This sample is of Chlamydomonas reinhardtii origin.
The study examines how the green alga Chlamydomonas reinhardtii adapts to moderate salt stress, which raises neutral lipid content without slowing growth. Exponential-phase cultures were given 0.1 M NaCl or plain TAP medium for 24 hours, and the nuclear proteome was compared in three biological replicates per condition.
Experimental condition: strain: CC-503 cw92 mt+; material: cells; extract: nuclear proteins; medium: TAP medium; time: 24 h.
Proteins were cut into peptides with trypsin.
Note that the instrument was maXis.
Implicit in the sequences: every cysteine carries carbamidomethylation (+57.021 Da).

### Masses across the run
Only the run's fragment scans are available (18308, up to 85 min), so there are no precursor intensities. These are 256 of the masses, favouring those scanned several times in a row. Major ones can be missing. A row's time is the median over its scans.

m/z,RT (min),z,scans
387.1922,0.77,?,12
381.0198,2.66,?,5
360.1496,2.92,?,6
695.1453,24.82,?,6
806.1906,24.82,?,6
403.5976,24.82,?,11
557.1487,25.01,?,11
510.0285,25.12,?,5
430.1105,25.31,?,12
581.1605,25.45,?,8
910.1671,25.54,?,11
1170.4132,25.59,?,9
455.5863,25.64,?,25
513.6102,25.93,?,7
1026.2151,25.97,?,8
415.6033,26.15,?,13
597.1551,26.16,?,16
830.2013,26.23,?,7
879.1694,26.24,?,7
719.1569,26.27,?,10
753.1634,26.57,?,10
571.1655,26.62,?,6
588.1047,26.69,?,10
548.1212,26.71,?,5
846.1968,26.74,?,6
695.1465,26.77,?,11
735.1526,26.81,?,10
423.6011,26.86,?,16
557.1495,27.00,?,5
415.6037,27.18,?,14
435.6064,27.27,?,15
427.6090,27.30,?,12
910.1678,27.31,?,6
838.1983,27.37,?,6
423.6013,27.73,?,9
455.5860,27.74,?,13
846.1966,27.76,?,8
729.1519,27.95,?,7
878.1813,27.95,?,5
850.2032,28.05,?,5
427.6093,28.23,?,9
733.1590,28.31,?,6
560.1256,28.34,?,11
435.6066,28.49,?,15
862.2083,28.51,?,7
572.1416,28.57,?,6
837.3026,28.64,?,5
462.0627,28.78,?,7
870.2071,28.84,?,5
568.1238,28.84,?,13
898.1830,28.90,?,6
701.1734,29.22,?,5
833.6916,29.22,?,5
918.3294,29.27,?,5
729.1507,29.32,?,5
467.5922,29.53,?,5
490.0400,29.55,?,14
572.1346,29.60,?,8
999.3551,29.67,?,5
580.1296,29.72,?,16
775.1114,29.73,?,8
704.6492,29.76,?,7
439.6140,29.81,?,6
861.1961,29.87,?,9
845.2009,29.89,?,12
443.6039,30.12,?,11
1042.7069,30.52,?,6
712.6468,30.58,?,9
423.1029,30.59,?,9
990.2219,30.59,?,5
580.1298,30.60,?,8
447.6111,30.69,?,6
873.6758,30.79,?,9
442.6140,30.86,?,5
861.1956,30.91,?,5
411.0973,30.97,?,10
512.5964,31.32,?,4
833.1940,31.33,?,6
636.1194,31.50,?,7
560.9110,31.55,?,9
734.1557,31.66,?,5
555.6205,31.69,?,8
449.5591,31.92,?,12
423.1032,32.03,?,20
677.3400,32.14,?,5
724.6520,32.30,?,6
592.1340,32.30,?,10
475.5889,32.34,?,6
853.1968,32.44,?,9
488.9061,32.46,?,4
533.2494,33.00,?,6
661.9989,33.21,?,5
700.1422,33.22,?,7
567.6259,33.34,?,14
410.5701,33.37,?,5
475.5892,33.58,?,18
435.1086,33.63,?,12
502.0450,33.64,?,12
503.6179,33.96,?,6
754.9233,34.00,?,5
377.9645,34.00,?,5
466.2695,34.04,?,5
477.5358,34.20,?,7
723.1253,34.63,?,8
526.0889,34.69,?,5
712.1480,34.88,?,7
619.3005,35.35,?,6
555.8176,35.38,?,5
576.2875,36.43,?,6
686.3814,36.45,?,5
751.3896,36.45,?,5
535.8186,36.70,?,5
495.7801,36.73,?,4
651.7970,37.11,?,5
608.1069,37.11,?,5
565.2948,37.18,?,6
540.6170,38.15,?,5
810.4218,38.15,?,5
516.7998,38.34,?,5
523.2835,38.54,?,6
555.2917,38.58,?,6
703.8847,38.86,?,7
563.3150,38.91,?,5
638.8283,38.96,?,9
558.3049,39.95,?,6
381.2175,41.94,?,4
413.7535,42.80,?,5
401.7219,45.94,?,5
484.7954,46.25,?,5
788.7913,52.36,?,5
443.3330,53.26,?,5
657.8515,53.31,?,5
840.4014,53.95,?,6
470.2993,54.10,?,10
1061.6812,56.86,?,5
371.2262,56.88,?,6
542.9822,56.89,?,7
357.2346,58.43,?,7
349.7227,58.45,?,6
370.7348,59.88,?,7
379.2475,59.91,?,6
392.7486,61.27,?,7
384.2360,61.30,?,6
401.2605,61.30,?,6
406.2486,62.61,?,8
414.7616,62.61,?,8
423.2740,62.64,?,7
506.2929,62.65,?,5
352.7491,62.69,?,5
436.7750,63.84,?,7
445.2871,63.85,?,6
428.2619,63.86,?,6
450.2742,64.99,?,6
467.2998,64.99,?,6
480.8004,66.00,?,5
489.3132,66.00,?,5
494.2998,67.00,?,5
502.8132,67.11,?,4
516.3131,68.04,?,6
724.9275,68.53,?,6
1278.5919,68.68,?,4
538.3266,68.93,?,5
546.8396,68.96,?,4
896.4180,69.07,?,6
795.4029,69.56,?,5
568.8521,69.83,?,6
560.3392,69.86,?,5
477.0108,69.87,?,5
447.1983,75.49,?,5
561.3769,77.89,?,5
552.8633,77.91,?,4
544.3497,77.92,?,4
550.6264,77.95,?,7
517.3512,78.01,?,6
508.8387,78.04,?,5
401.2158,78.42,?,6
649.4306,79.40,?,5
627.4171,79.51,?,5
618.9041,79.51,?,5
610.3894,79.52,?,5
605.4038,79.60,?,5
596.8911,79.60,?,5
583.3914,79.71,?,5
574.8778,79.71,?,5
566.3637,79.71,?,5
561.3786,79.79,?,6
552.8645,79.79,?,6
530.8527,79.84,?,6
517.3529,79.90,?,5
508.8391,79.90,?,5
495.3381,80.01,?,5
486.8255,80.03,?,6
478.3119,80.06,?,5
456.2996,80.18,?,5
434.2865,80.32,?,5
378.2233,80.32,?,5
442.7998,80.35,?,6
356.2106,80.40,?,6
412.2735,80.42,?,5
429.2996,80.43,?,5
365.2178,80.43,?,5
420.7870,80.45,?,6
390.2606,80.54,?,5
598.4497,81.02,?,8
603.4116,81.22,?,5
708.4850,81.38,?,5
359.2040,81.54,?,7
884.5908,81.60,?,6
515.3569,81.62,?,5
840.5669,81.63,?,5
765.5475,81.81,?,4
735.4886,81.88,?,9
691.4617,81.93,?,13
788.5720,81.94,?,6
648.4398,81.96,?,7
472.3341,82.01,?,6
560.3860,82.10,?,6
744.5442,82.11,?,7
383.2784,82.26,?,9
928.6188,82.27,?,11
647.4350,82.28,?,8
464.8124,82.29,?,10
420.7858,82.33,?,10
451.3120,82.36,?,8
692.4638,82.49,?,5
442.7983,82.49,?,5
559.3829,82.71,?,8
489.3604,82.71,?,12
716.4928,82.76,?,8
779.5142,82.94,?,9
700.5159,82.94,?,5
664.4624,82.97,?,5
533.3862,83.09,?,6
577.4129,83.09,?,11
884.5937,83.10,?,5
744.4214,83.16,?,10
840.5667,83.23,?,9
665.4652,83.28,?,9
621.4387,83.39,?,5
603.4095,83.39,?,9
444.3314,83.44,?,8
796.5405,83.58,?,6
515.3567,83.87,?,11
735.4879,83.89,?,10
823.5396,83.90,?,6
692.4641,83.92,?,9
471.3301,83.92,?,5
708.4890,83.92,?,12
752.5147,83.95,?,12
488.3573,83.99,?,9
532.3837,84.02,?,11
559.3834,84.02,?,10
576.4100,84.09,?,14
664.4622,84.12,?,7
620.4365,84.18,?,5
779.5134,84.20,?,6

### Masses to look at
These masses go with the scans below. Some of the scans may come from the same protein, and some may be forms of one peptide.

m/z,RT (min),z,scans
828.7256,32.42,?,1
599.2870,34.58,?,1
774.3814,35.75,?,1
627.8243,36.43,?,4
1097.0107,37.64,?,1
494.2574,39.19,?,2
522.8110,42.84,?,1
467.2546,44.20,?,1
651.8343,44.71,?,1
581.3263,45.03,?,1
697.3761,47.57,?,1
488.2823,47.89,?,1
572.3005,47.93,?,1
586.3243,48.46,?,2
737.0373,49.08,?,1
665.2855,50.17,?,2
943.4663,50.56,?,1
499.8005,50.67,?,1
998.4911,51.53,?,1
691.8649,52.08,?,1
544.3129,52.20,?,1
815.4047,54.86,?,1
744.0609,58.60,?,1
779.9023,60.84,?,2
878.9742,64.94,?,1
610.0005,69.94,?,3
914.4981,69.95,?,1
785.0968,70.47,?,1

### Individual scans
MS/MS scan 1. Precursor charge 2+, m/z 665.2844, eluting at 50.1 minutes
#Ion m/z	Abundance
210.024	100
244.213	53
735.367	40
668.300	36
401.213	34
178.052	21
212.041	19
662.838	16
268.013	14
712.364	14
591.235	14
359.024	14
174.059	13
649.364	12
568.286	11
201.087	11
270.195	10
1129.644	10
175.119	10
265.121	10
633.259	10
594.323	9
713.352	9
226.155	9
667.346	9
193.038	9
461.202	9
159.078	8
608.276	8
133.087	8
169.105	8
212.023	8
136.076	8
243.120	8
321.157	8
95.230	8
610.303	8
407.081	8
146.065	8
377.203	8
Matches: {"[+42.0106]-MEYEPAEYQK": "60%"}
From: U3 small nucleolar RNA-associated protein 15 C-terminal domain-containing protein (CHLRE_03g196850v5, A0A2K3DYQ4), if the peptide is right
Fragment assignments:
| m/z | ion |
|---|---|
| 735.367 | y6 |
| 174.059 | b1 |
| 146.065 | a1 |
| 136.076 | Y immonium |

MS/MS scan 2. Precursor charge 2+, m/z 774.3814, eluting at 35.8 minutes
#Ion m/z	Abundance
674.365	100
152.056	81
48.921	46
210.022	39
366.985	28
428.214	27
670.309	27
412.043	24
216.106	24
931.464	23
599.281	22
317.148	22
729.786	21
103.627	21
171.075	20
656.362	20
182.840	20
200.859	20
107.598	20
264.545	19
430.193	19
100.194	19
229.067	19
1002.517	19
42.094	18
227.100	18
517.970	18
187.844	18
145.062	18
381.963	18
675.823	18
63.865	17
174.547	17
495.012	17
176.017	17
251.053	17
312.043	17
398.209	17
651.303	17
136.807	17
Matches: {"SGATGTAAAADPEVTTK": "90%"}
From: Uncharacterized protein (CHLRE_10g428050v5, A0A2K3D9M9)
Fragment assignments:
| m/z | ion |
|---|---|
| 1002.517 | y10 |
| 145.062 | b2 |
| 317.148 | b4 |
| 656.362 | y6-H2O |
| 599.281 | b8-H2O |

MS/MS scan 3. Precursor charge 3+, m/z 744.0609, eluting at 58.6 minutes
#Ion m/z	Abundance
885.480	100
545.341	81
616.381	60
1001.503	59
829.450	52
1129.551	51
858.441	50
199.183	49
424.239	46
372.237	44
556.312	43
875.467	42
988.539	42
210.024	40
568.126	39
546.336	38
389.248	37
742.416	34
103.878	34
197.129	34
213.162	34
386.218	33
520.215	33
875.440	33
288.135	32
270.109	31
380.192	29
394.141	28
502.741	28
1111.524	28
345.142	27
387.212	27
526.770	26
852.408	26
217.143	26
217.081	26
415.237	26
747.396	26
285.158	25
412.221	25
Matches: {"QIAKDYGVLIEDGPDAGVTLR": "90%"}
From: Peroxiredoxin (CHLRE_02g114600v5, A8I2V3)
Fragment assignments:
| m/z | ion |
|---|---|
| 389.248 | y3 |
| 545.341 | y5 |
| 616.381 | y6 |
| 885.480 | y9 |
| 1129.551 | y11 |
| 556.312 | b5 |
| 875.467 | b8 |
| 988.539 | b9 |
| 1111.524 | y11-H2O |
| 747.396 | y15-H2O(2+) |
| 380.192 | b7-NH3(2+) |
| 858.441 | b8-NH3 |
| 270.109 | int(DGP) |

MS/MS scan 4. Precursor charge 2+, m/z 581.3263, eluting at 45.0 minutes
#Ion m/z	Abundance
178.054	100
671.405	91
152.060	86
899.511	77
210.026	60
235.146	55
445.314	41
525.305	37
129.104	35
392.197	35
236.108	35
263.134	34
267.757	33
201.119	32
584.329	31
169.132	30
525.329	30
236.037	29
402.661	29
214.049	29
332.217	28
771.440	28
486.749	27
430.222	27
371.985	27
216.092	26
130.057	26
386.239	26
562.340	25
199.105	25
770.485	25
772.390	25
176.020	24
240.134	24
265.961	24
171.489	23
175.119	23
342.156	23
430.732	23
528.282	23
Matches: {"VYEVPELGKK": "90%"}
From: alcohol dehydrogenase (adhE, Q1RS84)
Fragment assignments:
| m/z | ion |
|---|---|
| 445.314 | y4 |
| 671.405 | y6 |
| 770.485 | y7 |
| 899.511 | y8 |
| 263.134 | b2 |
| 235.146 | a2 |

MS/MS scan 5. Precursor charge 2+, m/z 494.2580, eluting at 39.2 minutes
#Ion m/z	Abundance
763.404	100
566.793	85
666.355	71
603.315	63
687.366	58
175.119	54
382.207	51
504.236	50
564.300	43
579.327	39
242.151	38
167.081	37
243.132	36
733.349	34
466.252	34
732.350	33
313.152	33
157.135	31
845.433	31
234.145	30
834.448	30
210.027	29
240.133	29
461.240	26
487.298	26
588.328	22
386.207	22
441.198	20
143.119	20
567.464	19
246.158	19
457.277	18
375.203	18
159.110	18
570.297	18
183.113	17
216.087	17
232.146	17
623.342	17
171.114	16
Matches: {"AALEVEEAR": "99%"}
From: Uncharacterized protein (CHLRE_10g461350v5, A0A2K3DBW7)
Fragment assignments:
| m/z | ion |
|---|---|
| 175.119 | y1 |
| 246.158 | y2 |
| 375.203 | y3 |
| 504.236 | y4 |
| 603.315 | y5 |
| 732.350 | y6 |
| 845.433 | y7 |

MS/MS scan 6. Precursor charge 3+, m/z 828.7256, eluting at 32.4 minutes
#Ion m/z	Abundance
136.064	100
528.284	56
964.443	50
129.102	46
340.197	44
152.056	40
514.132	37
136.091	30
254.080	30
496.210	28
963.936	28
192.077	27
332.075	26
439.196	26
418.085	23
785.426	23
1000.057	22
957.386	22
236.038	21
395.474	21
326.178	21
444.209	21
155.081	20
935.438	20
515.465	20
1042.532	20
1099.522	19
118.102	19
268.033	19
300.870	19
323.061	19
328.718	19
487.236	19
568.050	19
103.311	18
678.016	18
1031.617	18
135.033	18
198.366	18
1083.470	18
Matches: {"GTKAEAGEGAADGAAADGAEGAKPAAGGR": "60%"}
From: C2H2-type domain-containing protein (CHLRE_03g152150v5, A8J2L0), if the peptide is right
Fragment assignments:
| m/z | ion |
|---|---|
| 528.284 | y6 |
| 935.438 | y22(2+) |
| 963.936 | y23(2+) |
| 1099.522 | y26(2+) |
| 340.197 | b4-H2O |
| 964.443 | y23(2+) iso1 |

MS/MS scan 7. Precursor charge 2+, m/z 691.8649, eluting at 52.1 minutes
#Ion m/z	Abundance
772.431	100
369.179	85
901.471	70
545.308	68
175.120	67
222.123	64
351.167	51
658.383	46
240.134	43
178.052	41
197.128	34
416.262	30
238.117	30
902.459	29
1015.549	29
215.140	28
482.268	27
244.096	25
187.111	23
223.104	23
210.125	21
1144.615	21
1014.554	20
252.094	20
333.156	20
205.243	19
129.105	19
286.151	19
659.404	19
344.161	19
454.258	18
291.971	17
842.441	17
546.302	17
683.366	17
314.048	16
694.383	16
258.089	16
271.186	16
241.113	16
Matches: {"[-17.0265]-QKELENLELQR": "99%"}
From: Uncharacterized protein (CHLRE_10g461350v5, A0A2K3DBW7)
Fragment assignments:
| m/z | ion |
|---|---|
| 175.120 | y1 |
| 416.262 | y3 |
| 545.308 | y4 |
| 658.383 | y5 |
| 772.431 | y6 |
| 901.471 | y7 |
| 1014.554 | y8 |
| 240.134 | b2 |
| 369.179 | b3 |
| 482.268 | b4 |
| 286.151 | y2-NH3 |
| 222.123 | b2-H2O |
| 223.104 | b2-NH3 |
| 351.167 | b3-H2O |
| 683.366 | parent-NH3(2+) |

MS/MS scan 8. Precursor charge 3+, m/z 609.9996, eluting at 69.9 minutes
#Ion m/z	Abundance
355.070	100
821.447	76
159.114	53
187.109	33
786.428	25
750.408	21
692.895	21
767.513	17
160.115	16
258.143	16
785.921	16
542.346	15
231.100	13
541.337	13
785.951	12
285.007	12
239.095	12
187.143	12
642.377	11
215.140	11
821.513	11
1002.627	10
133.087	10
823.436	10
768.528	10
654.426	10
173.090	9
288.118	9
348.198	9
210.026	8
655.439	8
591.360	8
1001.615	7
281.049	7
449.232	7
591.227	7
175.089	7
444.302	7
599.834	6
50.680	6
Matches: {"SVAADTAQVEALIDRLR": "90%"}
From: Uncharacterized protein (CHLRE_10g461350v5, A0A2K3DBW7)
Fragment assignments:
| m/z | ion |
|---|---|
| 444.302 | y3 |
| 642.377 | y11(2+) |
| 692.895 | y12(2+) |
| 750.408 | y13(2+) |
| 785.921 | y14(2+) |
| 821.447 | y15(2+) |
| 187.109 | b2 |
| 258.143 | b3 |
| 159.114 | a2 |
| 288.118 | int(ADT) |
| 786.428 | y14(2+) iso1 |

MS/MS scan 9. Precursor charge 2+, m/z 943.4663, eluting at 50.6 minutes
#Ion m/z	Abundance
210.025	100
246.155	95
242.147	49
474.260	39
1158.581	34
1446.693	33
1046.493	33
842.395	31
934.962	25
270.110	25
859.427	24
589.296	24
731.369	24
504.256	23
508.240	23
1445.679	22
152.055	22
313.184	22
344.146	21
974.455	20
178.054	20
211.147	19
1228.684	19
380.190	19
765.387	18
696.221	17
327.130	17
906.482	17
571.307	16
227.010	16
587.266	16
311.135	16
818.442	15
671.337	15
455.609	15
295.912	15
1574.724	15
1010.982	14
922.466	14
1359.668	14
Matches: {"LQAQSAELADQAADLDAR": "99%"}
From: Uncharacterized protein (CHLRE_06g261400v5, A0A2K3DMP2)
Fragment assignments:
| m/z | ion |
|---|---|
| 246.155 | y2 |
| 474.260 | y4 |
| 589.296 | y5 |
| 731.369 | y7 |
| 859.427 | y8 |
| 974.455 | y9 |
| 1158.581 | y11 |
| 1445.679 | y14 |
| 242.147 | b2 |
| 313.184 | b3 |
| 842.395 | y8-NH3 |
| 934.962 | parent-NH3(2+) |
| 344.146 | int(DLD) |
| 1446.693 | y14 iso1 |

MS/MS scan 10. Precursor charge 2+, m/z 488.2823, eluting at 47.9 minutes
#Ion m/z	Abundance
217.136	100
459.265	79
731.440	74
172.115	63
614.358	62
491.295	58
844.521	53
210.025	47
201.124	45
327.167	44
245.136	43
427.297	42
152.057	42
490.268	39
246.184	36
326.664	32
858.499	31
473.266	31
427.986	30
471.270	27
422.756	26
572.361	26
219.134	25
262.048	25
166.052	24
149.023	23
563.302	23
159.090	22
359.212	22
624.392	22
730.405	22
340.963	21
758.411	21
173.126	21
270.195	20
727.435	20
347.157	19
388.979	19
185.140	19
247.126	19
Matches: {"MLTDRLKV": "90%"}
From: Uncharacterized protein (CHLRE_10g461350v5, A0A2K3DBW7)
Fragment assignments:
| m/z | ion |
|---|---|
| 246.184 | y2 |
| 731.440 | y6 |
| 844.521 | y7 |
| 245.136 | b2 |
| 730.405 | b6 |
| 858.499 | b7 |
| 217.136 | a2 |

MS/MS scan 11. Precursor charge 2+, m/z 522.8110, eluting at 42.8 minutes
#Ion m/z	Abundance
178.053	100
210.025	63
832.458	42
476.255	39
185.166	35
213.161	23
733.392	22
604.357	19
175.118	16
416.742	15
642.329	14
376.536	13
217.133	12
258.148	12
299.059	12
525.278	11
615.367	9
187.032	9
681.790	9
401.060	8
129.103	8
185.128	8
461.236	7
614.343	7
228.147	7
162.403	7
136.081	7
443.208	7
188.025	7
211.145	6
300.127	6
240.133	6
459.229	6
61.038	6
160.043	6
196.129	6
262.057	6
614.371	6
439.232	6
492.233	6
Matches: {"VIVEKPFGR": "99%"}
From: Glucose-6-phosphate 1-dehydrogenase (CHLRE_08g378150v5, A0A2K3DHV5)
Fragment assignments:
| m/z | ion |
|---|---|
| 175.118 | y1 |
| 476.255 | y4 |
| 604.357 | y5 |
| 733.392 | y6 |
| 832.458 | y7 |
| 416.742 | y7(2+) |
| 213.161 | b2 |
| 459.229 | y4-NH3 |
| 185.166 | a2 |

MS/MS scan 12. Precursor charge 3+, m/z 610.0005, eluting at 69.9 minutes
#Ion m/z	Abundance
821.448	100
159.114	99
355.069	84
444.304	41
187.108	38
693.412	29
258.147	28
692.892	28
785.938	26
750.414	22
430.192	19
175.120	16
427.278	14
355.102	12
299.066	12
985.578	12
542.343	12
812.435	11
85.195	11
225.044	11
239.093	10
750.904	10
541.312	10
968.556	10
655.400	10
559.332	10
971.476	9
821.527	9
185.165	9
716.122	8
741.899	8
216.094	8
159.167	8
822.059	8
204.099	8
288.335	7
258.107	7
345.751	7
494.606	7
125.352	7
Same precursor as scan 8 and at about the same time. Shared peaks include scan 8's b2, b3, y3, y12(2+), y13(2+), y14(2+) and y15(2+).
Matches: {"SVAADTAQVEALIDRLR": "99%"}
From: Uncharacterized protein (CHLRE_10g461350v5, A0A2K3DBW7)
Fragment assignments:
| m/z | ion |
|---|---|
| 175.120 | y1 |
| 444.304 | y3 |
| 559.332 | y4 |
| 985.578 | y8 |
| 692.892 | y12(2+) |
| 750.414 | y13(2+) |
| 785.938 | y14(2+) |
| 821.448 | y15(2+) |
| 187.108 | b2 |
| 258.147 | b3 |
| 427.278 | y3-NH3 |
| 541.312 | y4-H2O |
| 655.400 | y5-NH3 |
| 968.556 | y8-NH3 |
| 741.899 | y13-NH3(2+) |
| 812.435 | y15-H2O(2+) |
| 159.114 | a2 |
| 258.107 | int(AAD) |

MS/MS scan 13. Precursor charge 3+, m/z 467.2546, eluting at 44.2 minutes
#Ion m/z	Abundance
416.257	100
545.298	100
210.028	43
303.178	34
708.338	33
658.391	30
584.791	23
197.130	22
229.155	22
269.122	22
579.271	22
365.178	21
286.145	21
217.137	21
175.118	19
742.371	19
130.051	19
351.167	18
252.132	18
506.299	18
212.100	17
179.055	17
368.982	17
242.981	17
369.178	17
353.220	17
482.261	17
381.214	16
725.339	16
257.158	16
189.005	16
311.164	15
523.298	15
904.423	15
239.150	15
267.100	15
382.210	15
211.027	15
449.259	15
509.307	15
Compared with scan 7, this peptide measures about 17.03 Da heavier. Shared peaks include scan 7's y1, y3, y4 and y5. Shifted by that mass: that scan's b2 to 257.158.
Matches: {"QKELENLELQR": "99%"}
From: Uncharacterized protein (CHLRE_10g461350v5, A0A2K3DBW7)
Fragment assignments:
| m/z | ion |
|---|---|
| 175.118 | y1 |
| 303.178 | y2 |
| 416.257 | y3 |
| 545.298 | y4 |
| 658.391 | y5 |
| 257.158 | b2 |
| 742.371 | b6 |
| 239.150 | b2-H2O |
| 369.178 | b3-NH3 |
| 482.261 | b4-NH3 |
| 725.339 | b6-NH3 |

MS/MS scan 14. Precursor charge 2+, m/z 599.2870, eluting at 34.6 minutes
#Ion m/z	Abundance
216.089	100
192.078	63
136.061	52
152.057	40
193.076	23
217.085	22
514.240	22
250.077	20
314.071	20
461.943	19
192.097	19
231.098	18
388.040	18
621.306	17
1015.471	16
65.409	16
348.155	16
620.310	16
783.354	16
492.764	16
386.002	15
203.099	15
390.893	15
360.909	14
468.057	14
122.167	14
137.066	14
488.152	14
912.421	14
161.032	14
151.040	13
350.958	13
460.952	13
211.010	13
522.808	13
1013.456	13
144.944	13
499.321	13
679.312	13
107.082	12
Matches: {"LATEYSETQR": "90%"}
From: Uncharacterized protein (CHLRE_06g261400v5, A0A2K3DMP2)
Fragment assignments:
| m/z | ion |
|---|---|
| 620.310 | y5 |
| 783.354 | y6 |
| 912.421 | y7 |
| 1013.456 | y8 |

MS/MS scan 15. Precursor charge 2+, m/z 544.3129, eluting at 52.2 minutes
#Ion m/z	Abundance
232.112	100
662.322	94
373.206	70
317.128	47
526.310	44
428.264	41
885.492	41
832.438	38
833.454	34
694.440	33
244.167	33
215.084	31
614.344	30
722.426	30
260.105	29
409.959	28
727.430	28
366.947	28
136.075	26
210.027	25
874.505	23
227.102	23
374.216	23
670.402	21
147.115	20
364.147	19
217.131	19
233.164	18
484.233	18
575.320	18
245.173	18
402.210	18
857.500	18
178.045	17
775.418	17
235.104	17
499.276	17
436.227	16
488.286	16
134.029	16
Matches: {"RRTSTLEPK": "45%"}
From: Protein kinase domain-containing protein (CHLRE_09g401800v5, A0A2K3DCS2), if the peptide is right
Fragment assignments:
| m/z | ion |
|---|---|
| 147.115 | y1 |
| 244.167 | y2 |
| 373.206 | y3 |
| 775.418 | y7 |

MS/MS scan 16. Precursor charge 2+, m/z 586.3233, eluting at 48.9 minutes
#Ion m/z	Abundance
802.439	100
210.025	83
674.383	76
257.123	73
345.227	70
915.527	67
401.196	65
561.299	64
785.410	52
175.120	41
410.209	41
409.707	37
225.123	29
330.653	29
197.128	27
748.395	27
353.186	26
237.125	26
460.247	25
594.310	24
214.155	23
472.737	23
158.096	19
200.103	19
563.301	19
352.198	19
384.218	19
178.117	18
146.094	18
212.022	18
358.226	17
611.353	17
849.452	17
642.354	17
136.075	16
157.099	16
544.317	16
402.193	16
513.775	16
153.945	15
Matches: {"GAQLQLTDAVR": "99%"}
From: Uncharacterized protein (CHLRE_06g261400v5, A0A2K3DMP2)
Fragment assignments:
| m/z | ion |
|---|---|
| 175.120 | y1 |
| 345.227 | y3 |
| 460.247 | y4 |
| 561.299 | y5 |
| 674.383 | y6 |
| 802.439 | y7 |
| 915.527 | y8 |
| 257.123 | b3 |
| 611.353 | b6 |
| 785.410 | y7-NH3 |
| 513.775 | y9-NH3(2+) |
| 352.198 | b4-H2O |
| 353.186 | b4-NH3 |
| 200.103 | int(AQ) |

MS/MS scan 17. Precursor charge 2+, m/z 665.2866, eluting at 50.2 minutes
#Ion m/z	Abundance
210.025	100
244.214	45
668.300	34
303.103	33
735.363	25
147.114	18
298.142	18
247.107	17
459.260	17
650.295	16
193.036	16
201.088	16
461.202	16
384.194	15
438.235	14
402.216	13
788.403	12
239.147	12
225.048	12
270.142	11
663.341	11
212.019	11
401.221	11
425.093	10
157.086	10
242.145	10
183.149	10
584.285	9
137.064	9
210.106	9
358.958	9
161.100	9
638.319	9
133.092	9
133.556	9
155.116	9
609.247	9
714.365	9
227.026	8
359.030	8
Matches: {"[+42.0106]-MEYEPAEYQK": "99%"}
From: U3 small nucleolar RNA-associated protein 15 C-terminal domain-containing protein (CHLRE_03g196850v5, A0A2K3DYQ4)
Fragment assignments:
| m/z | ion |
|---|---|
| 147.114 | y1 |
| 438.235 | y3 |
| 638.319 | y5 |
| 303.103 | b2 |

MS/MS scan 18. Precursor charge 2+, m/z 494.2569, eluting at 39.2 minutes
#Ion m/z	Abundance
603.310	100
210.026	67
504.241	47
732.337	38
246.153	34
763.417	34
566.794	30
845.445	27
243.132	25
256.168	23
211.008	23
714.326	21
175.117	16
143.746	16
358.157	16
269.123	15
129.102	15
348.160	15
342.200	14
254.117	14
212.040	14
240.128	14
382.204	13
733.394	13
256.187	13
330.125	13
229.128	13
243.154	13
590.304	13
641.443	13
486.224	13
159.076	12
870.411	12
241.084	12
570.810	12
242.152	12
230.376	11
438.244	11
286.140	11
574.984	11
The same precursor as scan 5 and at about the same time. Recurring here: that scan's y1, y2, y4, y5 and y7.
Matches: {"AALEVEEAR": "99%"}
From: Uncharacterized protein (CHLRE_10g461350v5, A0A2K3DBW7)
Fragment assignments:
| m/z | ion |
|---|---|
| 175.117 | y1 |
| 246.153 | y2 |
| 504.241 | y4 |
| 603.310 | y5 |
| 845.445 | y7 |
| 256.168 | b3 |
| 229.128 | y2-NH3 |
| 486.224 | y4-H2O |
| 342.200 | int(LEV) |

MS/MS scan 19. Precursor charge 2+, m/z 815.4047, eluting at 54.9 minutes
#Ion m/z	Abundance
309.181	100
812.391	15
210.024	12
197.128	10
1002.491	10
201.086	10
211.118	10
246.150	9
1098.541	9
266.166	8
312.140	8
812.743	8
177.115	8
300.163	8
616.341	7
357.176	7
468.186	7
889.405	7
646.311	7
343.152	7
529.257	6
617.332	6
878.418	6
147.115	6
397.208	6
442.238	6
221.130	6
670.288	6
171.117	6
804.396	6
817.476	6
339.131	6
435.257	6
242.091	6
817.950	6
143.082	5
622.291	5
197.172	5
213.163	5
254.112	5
Matches: {"VAASEAVLNEAEEAAR": "80%"}
From: Uncharacterized protein (CHLRE_12g500250v5, A0A2K3D394), if the peptide is right
Fragment assignments:
| m/z | ion |
|---|---|
| 646.311 | y6 |
| 889.405 | y8 |
| 1002.491 | y9 |
| 529.257 | b6 |
| 300.163 | y3-NH3 |

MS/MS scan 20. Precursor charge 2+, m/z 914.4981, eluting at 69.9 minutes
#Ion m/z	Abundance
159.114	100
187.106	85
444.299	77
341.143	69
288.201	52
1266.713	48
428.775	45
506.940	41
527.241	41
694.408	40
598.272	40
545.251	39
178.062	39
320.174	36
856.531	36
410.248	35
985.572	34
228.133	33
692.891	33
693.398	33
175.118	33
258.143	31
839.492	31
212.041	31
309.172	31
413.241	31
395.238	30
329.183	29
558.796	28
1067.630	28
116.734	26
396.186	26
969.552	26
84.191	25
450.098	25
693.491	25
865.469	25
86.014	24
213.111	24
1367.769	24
The same neutral mass as scan 12, at another charge and at about the same time. The peaks in common include scan 12's b2, b3, y1, y3, y8 and y12(2+).
Matches: {"SVAADTAQVEALIDRLR": "99%"}
From: Uncharacterized protein (CHLRE_10g461350v5, A0A2K3DBW7)
Fragment assignments:
| m/z | ion |
|---|---|
| 175.118 | y1 |
| 288.201 | y2 |
| 444.299 | y3 |
| 856.531 | y7 |
| 985.572 | y8 |
| 692.891 | y12(2+) |
| 187.106 | b2 |
| 258.143 | b3 |
| 329.183 | b4 |
| 545.251 | b6 |
| 1266.713 | y11-NH3 |
| 527.241 | b6-H2O |
| 159.114 | a2 |
| 228.133 | int(QV) |
| 693.398 | y12(2+) iso1 |

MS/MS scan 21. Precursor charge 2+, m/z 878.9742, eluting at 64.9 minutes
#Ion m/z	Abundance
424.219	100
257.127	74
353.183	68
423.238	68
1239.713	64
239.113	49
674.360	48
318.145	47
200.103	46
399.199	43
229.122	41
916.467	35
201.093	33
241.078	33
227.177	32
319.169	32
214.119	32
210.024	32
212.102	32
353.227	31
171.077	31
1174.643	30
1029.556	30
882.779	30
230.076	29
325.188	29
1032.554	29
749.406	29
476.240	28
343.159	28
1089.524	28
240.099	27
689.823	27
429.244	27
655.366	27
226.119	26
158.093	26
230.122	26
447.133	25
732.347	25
Matches: {"QQLAAAAAAAAAGQLGAFR": "60%"}
From: Uncharacterized protein (CHLRE_09g416000v5, A0A2K3DFZ6), if the peptide is right
Fragment assignments:
| m/z | ion |
|---|---|
| 1032.554 | y11 |
| 1174.643 | y13 |
| 257.127 | b2 |
| 158.093 | y1-NH3 |
| 674.360 | y6-NH3 |
| 239.113 | b2-H2O |
| 240.099 | b2-NH3 |
| 353.183 | b3-NH3 |
| 423.238 | b4-H2O |
| 424.219 | b4-NH3 |
| 200.103 | int(AAG) |
| 214.119 | int(AAA) |

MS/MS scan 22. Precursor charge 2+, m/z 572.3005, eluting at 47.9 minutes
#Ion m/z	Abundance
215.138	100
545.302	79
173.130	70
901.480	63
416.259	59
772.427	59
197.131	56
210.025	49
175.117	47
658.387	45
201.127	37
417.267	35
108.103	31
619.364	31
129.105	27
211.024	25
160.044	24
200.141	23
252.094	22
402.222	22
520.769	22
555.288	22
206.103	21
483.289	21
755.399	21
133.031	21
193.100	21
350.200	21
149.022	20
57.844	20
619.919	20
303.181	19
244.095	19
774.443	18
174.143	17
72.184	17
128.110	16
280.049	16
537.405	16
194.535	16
Compared with scan 13, the neutral mass is about 256.16 Da lighter. Shared peaks include scan 13's y1, y2, y3, y4 and y5.
Matches: {"ELENLELQR": "99%"}
From: Uncharacterized protein (CHLRE_10g461350v5, A0A2K3DBW7)
Fragment assignments:
| m/z | ion |
|---|---|
| 175.117 | y1 |
| 303.181 | y2 |
| 416.259 | y3 |
| 545.302 | y4 |
| 658.387 | y5 |
| 772.427 | y6 |
| 901.480 | y7 |
| 755.399 | y6-NH3 |
| 215.138 | a2 |

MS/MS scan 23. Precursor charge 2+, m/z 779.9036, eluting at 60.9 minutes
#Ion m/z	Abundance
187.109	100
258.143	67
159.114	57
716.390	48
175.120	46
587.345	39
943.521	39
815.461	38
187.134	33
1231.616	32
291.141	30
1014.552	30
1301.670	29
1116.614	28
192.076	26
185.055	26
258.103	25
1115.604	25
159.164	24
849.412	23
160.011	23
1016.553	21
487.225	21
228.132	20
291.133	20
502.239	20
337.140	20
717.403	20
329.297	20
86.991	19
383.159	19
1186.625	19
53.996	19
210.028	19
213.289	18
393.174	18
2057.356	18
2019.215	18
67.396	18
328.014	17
Against scan 8, the neutral mass is about 269.18 Da lighter. The peaks in common include that scan's b2 and b3. Moved by the same mass: that scan's y3 to 175.120 (y1 here).
Matches: {"SVAADTAQVEALIDR": "99%"}
From: Uncharacterized protein (CHLRE_10g461350v5, A0A2K3DBW7)
Fragment assignments:
| m/z | ion |
|---|---|
| 175.120 | y1 |
| 587.345 | y5 |
| 716.390 | y6 |
| 815.461 | y7 |
| 943.521 | y8 |
| 1014.552 | y9 |
| 1115.604 | y10 |
| 1301.670 | y12 |
| 187.109 | b2 |
| 258.143 | b3 |
| 159.114 | a2 |
| 228.132 | int(QV) |
| 1116.614 | y10 iso1 |

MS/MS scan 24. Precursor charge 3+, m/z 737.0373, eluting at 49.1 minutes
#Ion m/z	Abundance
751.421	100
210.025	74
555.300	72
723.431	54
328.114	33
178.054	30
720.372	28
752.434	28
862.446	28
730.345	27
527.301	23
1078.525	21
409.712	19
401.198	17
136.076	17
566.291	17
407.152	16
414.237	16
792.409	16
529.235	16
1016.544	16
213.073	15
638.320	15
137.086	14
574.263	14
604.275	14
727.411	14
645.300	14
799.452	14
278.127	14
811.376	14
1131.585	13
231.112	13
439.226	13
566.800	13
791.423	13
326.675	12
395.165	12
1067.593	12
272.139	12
Matches: {"GRGAAAAPVPDDPTAAAAM[+15.9949]AAAAAK": "90%"}
From: C2H2-type domain-containing protein (CHLRE_03g152150v5, A8J2L0)
Fragment assignments:
| m/z | ion |
|---|---|
| 720.372 | y8 |
| 862.446 | y10 |
| 1131.585 | y13 |
| 566.291 | y13(2+) |
| 555.300 | b7 |
| 326.675 | b8(2+) |
| 751.421 | b9 |
| 1078.525 | b12 |
| 414.237 | y5-NH3 |
| 727.411 | y9-CH4SO |
| 723.431 | a9 |
| 328.114 | int(PDD) |

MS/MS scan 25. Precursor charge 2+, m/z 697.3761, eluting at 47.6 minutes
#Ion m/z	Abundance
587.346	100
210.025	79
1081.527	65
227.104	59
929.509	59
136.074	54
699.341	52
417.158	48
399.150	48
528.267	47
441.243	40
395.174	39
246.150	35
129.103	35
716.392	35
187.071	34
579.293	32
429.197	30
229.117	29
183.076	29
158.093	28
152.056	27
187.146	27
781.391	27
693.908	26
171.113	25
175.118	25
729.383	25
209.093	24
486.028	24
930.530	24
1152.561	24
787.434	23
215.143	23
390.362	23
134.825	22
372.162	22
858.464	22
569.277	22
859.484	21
Matches: {"KIAPELYPYGSR": "90%"}
From: Glucose-6-phosphate 1-dehydrogenase (CHLRE_08g378150v5, A0A2K3DHV5)
Fragment assignments:
| m/z | ion |
|---|---|
| 175.118 | y1 |
| 579.293 | y5 |
| 1081.527 | y9 |
| 1152.561 | y10 |
| 158.093 | y1-NH3 |
| 136.074 | Y immonium |

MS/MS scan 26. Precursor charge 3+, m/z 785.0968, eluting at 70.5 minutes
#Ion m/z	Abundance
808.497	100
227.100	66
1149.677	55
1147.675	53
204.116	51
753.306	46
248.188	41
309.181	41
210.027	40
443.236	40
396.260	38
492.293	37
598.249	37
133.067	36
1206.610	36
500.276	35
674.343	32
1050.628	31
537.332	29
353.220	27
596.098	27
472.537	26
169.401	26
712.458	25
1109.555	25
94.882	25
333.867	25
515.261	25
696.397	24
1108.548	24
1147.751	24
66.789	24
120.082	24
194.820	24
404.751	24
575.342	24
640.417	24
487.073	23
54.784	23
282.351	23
Matches: {"GLLAHGSLDQDVPELPAAALLPR": "60%"}
From: Uncharacterized protein (CHLRE_09g416000v5, A0A2K3DFZ6), if the peptide is right
Fragment assignments:
| m/z | ion |
|---|---|
| 640.417 | y6 |
| 808.497 | y8 |
| 404.751 | y8(2+) |
| 1050.628 | y10 |
| 1147.675 | y11 |
| 492.293 | b5 |
| 1206.610 | b12 |
| 353.220 | int(LPAA) |

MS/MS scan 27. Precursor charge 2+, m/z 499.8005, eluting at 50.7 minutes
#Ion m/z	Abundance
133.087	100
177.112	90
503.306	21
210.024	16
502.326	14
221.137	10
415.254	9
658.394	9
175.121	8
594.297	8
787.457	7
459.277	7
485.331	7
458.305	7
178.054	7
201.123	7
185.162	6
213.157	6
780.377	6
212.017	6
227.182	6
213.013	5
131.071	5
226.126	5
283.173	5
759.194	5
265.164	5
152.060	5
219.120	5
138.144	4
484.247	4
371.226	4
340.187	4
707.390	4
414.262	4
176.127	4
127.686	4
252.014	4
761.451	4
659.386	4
Matches: {"LVQAEGLLR": "50%"}
From: Centrosomal protein of 70 kDa (CHLRE_17g704950v5, A0A2K3CP68), if the peptide is right
Fragment assignments:
| m/z | ion |
|---|---|
| 175.121 | y1 |
| 458.305 | y4 |
| 658.394 | y6 |
| 213.157 | b2 |
| 185.162 | a2 |

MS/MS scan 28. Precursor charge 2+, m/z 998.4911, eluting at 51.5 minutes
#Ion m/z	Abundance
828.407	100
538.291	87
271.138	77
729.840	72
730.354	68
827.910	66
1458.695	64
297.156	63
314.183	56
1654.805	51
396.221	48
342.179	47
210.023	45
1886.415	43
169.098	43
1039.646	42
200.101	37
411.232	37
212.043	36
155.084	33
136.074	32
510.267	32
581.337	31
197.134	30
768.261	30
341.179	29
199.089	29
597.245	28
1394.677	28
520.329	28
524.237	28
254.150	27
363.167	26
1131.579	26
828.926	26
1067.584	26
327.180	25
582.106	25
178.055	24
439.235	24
Against scan 24, this peptide measures about 213.12 Da lighter. Shared peaks include that scan's y13. Moved by the same mass: scan 24's b7 to 342.179 (b5 here), b9 to 538.291 (b7 here).
Matches: {"GAAAAPVPDDPTAAAAM[+15.9949]AAAAAK": "90%"}
From: C2H2-type domain-containing protein (CHLRE_03g152150v5, A8J2L0)
Fragment assignments:
| m/z | ion |
|---|---|
| 1131.579 | y13 |
| 1458.695 | y16 |
| 729.840 | y16(2+) |
| 1654.805 | y18 |
| 827.910 | y18(2+) |
| 200.101 | b3 |
| 271.138 | b4 |
| 342.179 | b5 |
| 439.235 | b6 |
| 538.291 | b7 |
| 1067.584 | y13-CH4SO |
| 314.183 | a5 |
| 411.232 | a6 |
| 341.179 | int(PTAA) |
| 524.237 | int(PVPDD) |
| 828.407 | y18(2+) iso1 |

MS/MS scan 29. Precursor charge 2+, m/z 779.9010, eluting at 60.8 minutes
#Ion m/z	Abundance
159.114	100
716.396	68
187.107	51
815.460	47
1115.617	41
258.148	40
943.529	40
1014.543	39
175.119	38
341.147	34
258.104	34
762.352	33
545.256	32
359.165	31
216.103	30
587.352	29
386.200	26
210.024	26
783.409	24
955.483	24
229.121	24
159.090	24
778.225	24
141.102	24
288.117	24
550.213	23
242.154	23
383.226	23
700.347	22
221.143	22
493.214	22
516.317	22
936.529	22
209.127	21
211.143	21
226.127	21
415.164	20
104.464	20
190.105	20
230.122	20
The same precursor as scan 23 and at about the same time. Shared peaks include that scan's b3, y1, y5, y6, y7, y8, y9 and y10.
Matches: {"SVAADTAQVEALIDR": "99%"}
From: Uncharacterized protein (CHLRE_10g461350v5, A0A2K3DBW7)
Fragment assignments:
| m/z | ion |
|---|---|
| 175.119 | y1 |
| 516.317 | y4 |
| 587.352 | y5 |
| 716.396 | y6 |
| 815.460 | y7 |
| 943.529 | y8 |
| 1014.543 | y9 |
| 1115.617 | y10 |
| 187.107 | b2 |
| 258.148 | b3 |
| 545.256 | b6 |
| 386.200 | y3-NH3 |
| 159.114 | a2 |

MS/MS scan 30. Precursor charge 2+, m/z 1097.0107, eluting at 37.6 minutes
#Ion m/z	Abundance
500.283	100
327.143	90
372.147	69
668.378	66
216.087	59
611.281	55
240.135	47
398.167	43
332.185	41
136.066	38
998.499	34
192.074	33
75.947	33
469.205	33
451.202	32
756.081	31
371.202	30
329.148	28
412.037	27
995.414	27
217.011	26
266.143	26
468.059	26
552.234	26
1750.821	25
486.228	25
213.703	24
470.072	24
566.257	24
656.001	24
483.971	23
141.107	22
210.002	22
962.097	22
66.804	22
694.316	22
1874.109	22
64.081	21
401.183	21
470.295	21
Matches: {"GGDAAAPAAGGDAAAASGDAPAPAGGAK": "60%"}
From: C2H2-type domain-containing protein (CHLRE_03g152150v5, A8J2L0), if the peptide is right
Fragment assignments:
| m/z | ion |
|---|---|
| 500.283 | y6 |
| 668.378 | y8 |
| 998.499 | y12 |
| 1750.821 | y22 |
| 372.147 | b5 |
| 611.281 | b8 |
| 240.135 | int(AAP) |
| 329.148 | int(DAAA) |
| 469.205 | int(PAAGGD) |

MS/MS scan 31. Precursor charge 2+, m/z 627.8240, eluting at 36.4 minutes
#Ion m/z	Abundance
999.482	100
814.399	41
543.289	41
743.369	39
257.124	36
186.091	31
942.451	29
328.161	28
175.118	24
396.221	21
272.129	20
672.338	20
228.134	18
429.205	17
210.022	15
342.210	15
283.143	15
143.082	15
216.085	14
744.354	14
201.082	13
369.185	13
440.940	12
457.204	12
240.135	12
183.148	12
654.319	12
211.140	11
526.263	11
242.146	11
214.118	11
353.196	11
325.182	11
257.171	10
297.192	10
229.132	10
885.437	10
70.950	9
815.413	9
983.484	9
Matches: {"AAIGGAAAEPAAER": "99%"}
From: C2H2-type domain-containing protein (CHLRE_03g152150v5, A8J2L0)
Fragment assignments:
| m/z | ion |
|---|---|
| 175.118 | y1 |
| 543.289 | y5 |
| 672.338 | y6 |
| 743.369 | y7 |
| 814.399 | y8 |
| 885.437 | y9 |
| 942.451 | y10 |
| 999.482 | y11 |
| 143.082 | b2 |
| 429.205 | y4-NH3 |
| 526.263 | y5-NH3 |
| 654.319 | y6-H2O |
| 214.118 | int(AAA) |
| 228.134 | int(IGG) |
| 240.135 | int(PAA) |
| 257.124 | int(GGAA) |

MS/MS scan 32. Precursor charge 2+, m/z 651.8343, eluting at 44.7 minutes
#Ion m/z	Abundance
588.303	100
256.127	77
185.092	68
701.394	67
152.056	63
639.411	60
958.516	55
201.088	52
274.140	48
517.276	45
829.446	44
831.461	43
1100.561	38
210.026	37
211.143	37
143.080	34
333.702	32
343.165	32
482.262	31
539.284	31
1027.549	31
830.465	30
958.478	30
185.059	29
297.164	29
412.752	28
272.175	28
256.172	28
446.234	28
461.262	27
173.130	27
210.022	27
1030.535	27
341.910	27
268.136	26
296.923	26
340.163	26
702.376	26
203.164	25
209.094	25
Matches: {"TTAAEQIAAAEAR": "99%"}
From: Uncharacterized protein (CHLRE_06g261400v5, A0A2K3DMP2)
Fragment assignments:
| m/z | ion |
|---|---|
| 446.234 | y4 |
| 517.276 | y5 |
| 588.303 | y6 |
| 701.394 | y7 |
| 829.446 | y8 |
| 958.478 | y9 |
| 1100.561 | y11 |
| 274.140 | b3 |
| 185.092 | b2-H2O |
| 256.127 | b3-H2O |

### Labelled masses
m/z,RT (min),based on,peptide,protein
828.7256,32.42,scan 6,GTKAEAGEGAADGAAADGAEGAKPAAGGR (uncertain),"C2H2-type domain-containing protein (A8J2L0), if the peptide is right"
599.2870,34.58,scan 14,LATEYSETQR,Uncharacterized protein (A0A2K3DMP2)
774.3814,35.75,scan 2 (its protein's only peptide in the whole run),SGATGTAAAADPEVTTK,Uncharacterized protein (A0A2K3D9M9) (rests on one peptide)
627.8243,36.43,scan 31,AAIGGAAAEPAAER,C2H2-type domain-containing protein (A8J2L0)
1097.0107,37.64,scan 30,GGDAAAPAAGGDAAAASGDAPAPAGGAK (uncertain),"C2H2-type domain-containing protein (A8J2L0), if the peptide is right"
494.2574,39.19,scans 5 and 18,AALEVEEAR,Uncharacterized protein (A0A2K3DBW7)
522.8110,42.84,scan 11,VIVEKPFGR,Glucose-6-phosphate 1-dehydrogenase (A0A2K3DHV5)
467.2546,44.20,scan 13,QKELENLELQR,Uncharacterized protein (A0A2K3DBW7)
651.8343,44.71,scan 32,TTAAEQIAAAEAR,Uncharacterized protein (A0A2K3DMP2)
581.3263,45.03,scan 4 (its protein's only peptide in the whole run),VYEVPELGKK,adhE (rests on one peptide)
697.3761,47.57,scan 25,KIAPELYPYGSR,Glucose-6-phosphate 1-dehydrogenase (A0A2K3DHV5)
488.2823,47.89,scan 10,MLTDRLKV,Uncharacterized protein (A0A2K3DBW7)
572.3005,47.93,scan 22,ELENLELQR,Uncharacterized protein (A0A2K3DBW7)
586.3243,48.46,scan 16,GAQLQLTDAVR,Uncharacterized protein (A0A2K3DMP2)
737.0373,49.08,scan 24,GRGAAAAPVPDDPTAAAAM[+15.9949]AAAAAK,C2H2-type domain-containing protein (A8J2L0)
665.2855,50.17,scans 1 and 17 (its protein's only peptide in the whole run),[+42.0106]-MEYEPAEYQK,U3 small nucleolar RNA-associated protein 15 C-terminal domain-containing protein (A0A2K3DYQ4) (rests on one peptide)
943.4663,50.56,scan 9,LQAQSAELADQAADLDAR,Uncharacterized protein (A0A2K3DMP2)
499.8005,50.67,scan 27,LVQAEGLLR (uncertain),"Centrosomal protein of 70 kDa (A0A2K3CP68), if the peptide is right"
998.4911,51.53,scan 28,GAAAAPVPDDPTAAAAM[+15.9949]AAAAAK,C2H2-type domain-containing protein (A8J2L0)
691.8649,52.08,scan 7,[-17.0265]-QKELENLELQR,Uncharacterized protein (A0A2K3DBW7)
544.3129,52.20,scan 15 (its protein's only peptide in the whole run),RRTSTLEPK (only a guess),"Protein kinase domain-containing protein (A0A2K3DCS2), if the peptide is right (rests on one peptide)"
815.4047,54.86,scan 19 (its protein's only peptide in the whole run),VAASEAVLNEAEEAAR (uncertain),"Uncharacterized protein (A0A2K3D394), if the peptide is right (rests on one peptide)"
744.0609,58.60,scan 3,QIAKDYGVLIEDGPDAGVTLR,Peroxiredoxin (A8I2V3)
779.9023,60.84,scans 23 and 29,SVAADTAQVEALIDR,Uncharacterized protein (A0A2K3DBW7)
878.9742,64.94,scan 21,QQLAAAAAAAAAGQLGAFR (uncertain),"Uncharacterized protein (A0A2K3DFZ6), if the peptide is right"
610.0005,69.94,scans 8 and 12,SVAADTAQVEALIDRLR,Uncharacterized protein (A0A2K3DBW7)
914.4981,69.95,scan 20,SVAADTAQVEALIDRLR,Uncharacterized protein (A0A2K3DBW7)
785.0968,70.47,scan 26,GLLAHGSLDQDVPELPAAALLPR (uncertain),"Uncharacterized protein (A0A2K3DFZ6), if the peptide is right"

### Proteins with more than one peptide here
- Scans 5, 7, 8, 10, 12, 13, 18, 20, 22, 23 and 29: 6 peptides of Uncharacterized protein (CHLRE_10g461350v5, A0A2K3DBW7). These scans cover residues 73-83, 237-245, 309-325 and 404-411 of its 411 residues.
- Scans 9, 14, 16 and 32: 4 peptides of Uncharacterized protein (CHLRE_06g261400v5, A0A2K3DMP2). These scans cover residues 1385-1397, 1583-1592, 1704-1721 and 1790-1800 of its 2407 residues.
- Scans 11 and 25: 2 peptides of Glucose-6-phosphate 1-dehydrogenase (CHLRE_08g378150v5, A0A2K3DHV5). These scans cover residues 246-254 and 561-572 of its 598 residues.
- Scans 24, 28 and 31: 3 peptides of C2H2-type domain-containing protein (CHLRE_03g152150v5, A8J2L0). These scans cover residues 206-244 of its 413 residues. Scans 6 and 30 may belong here too.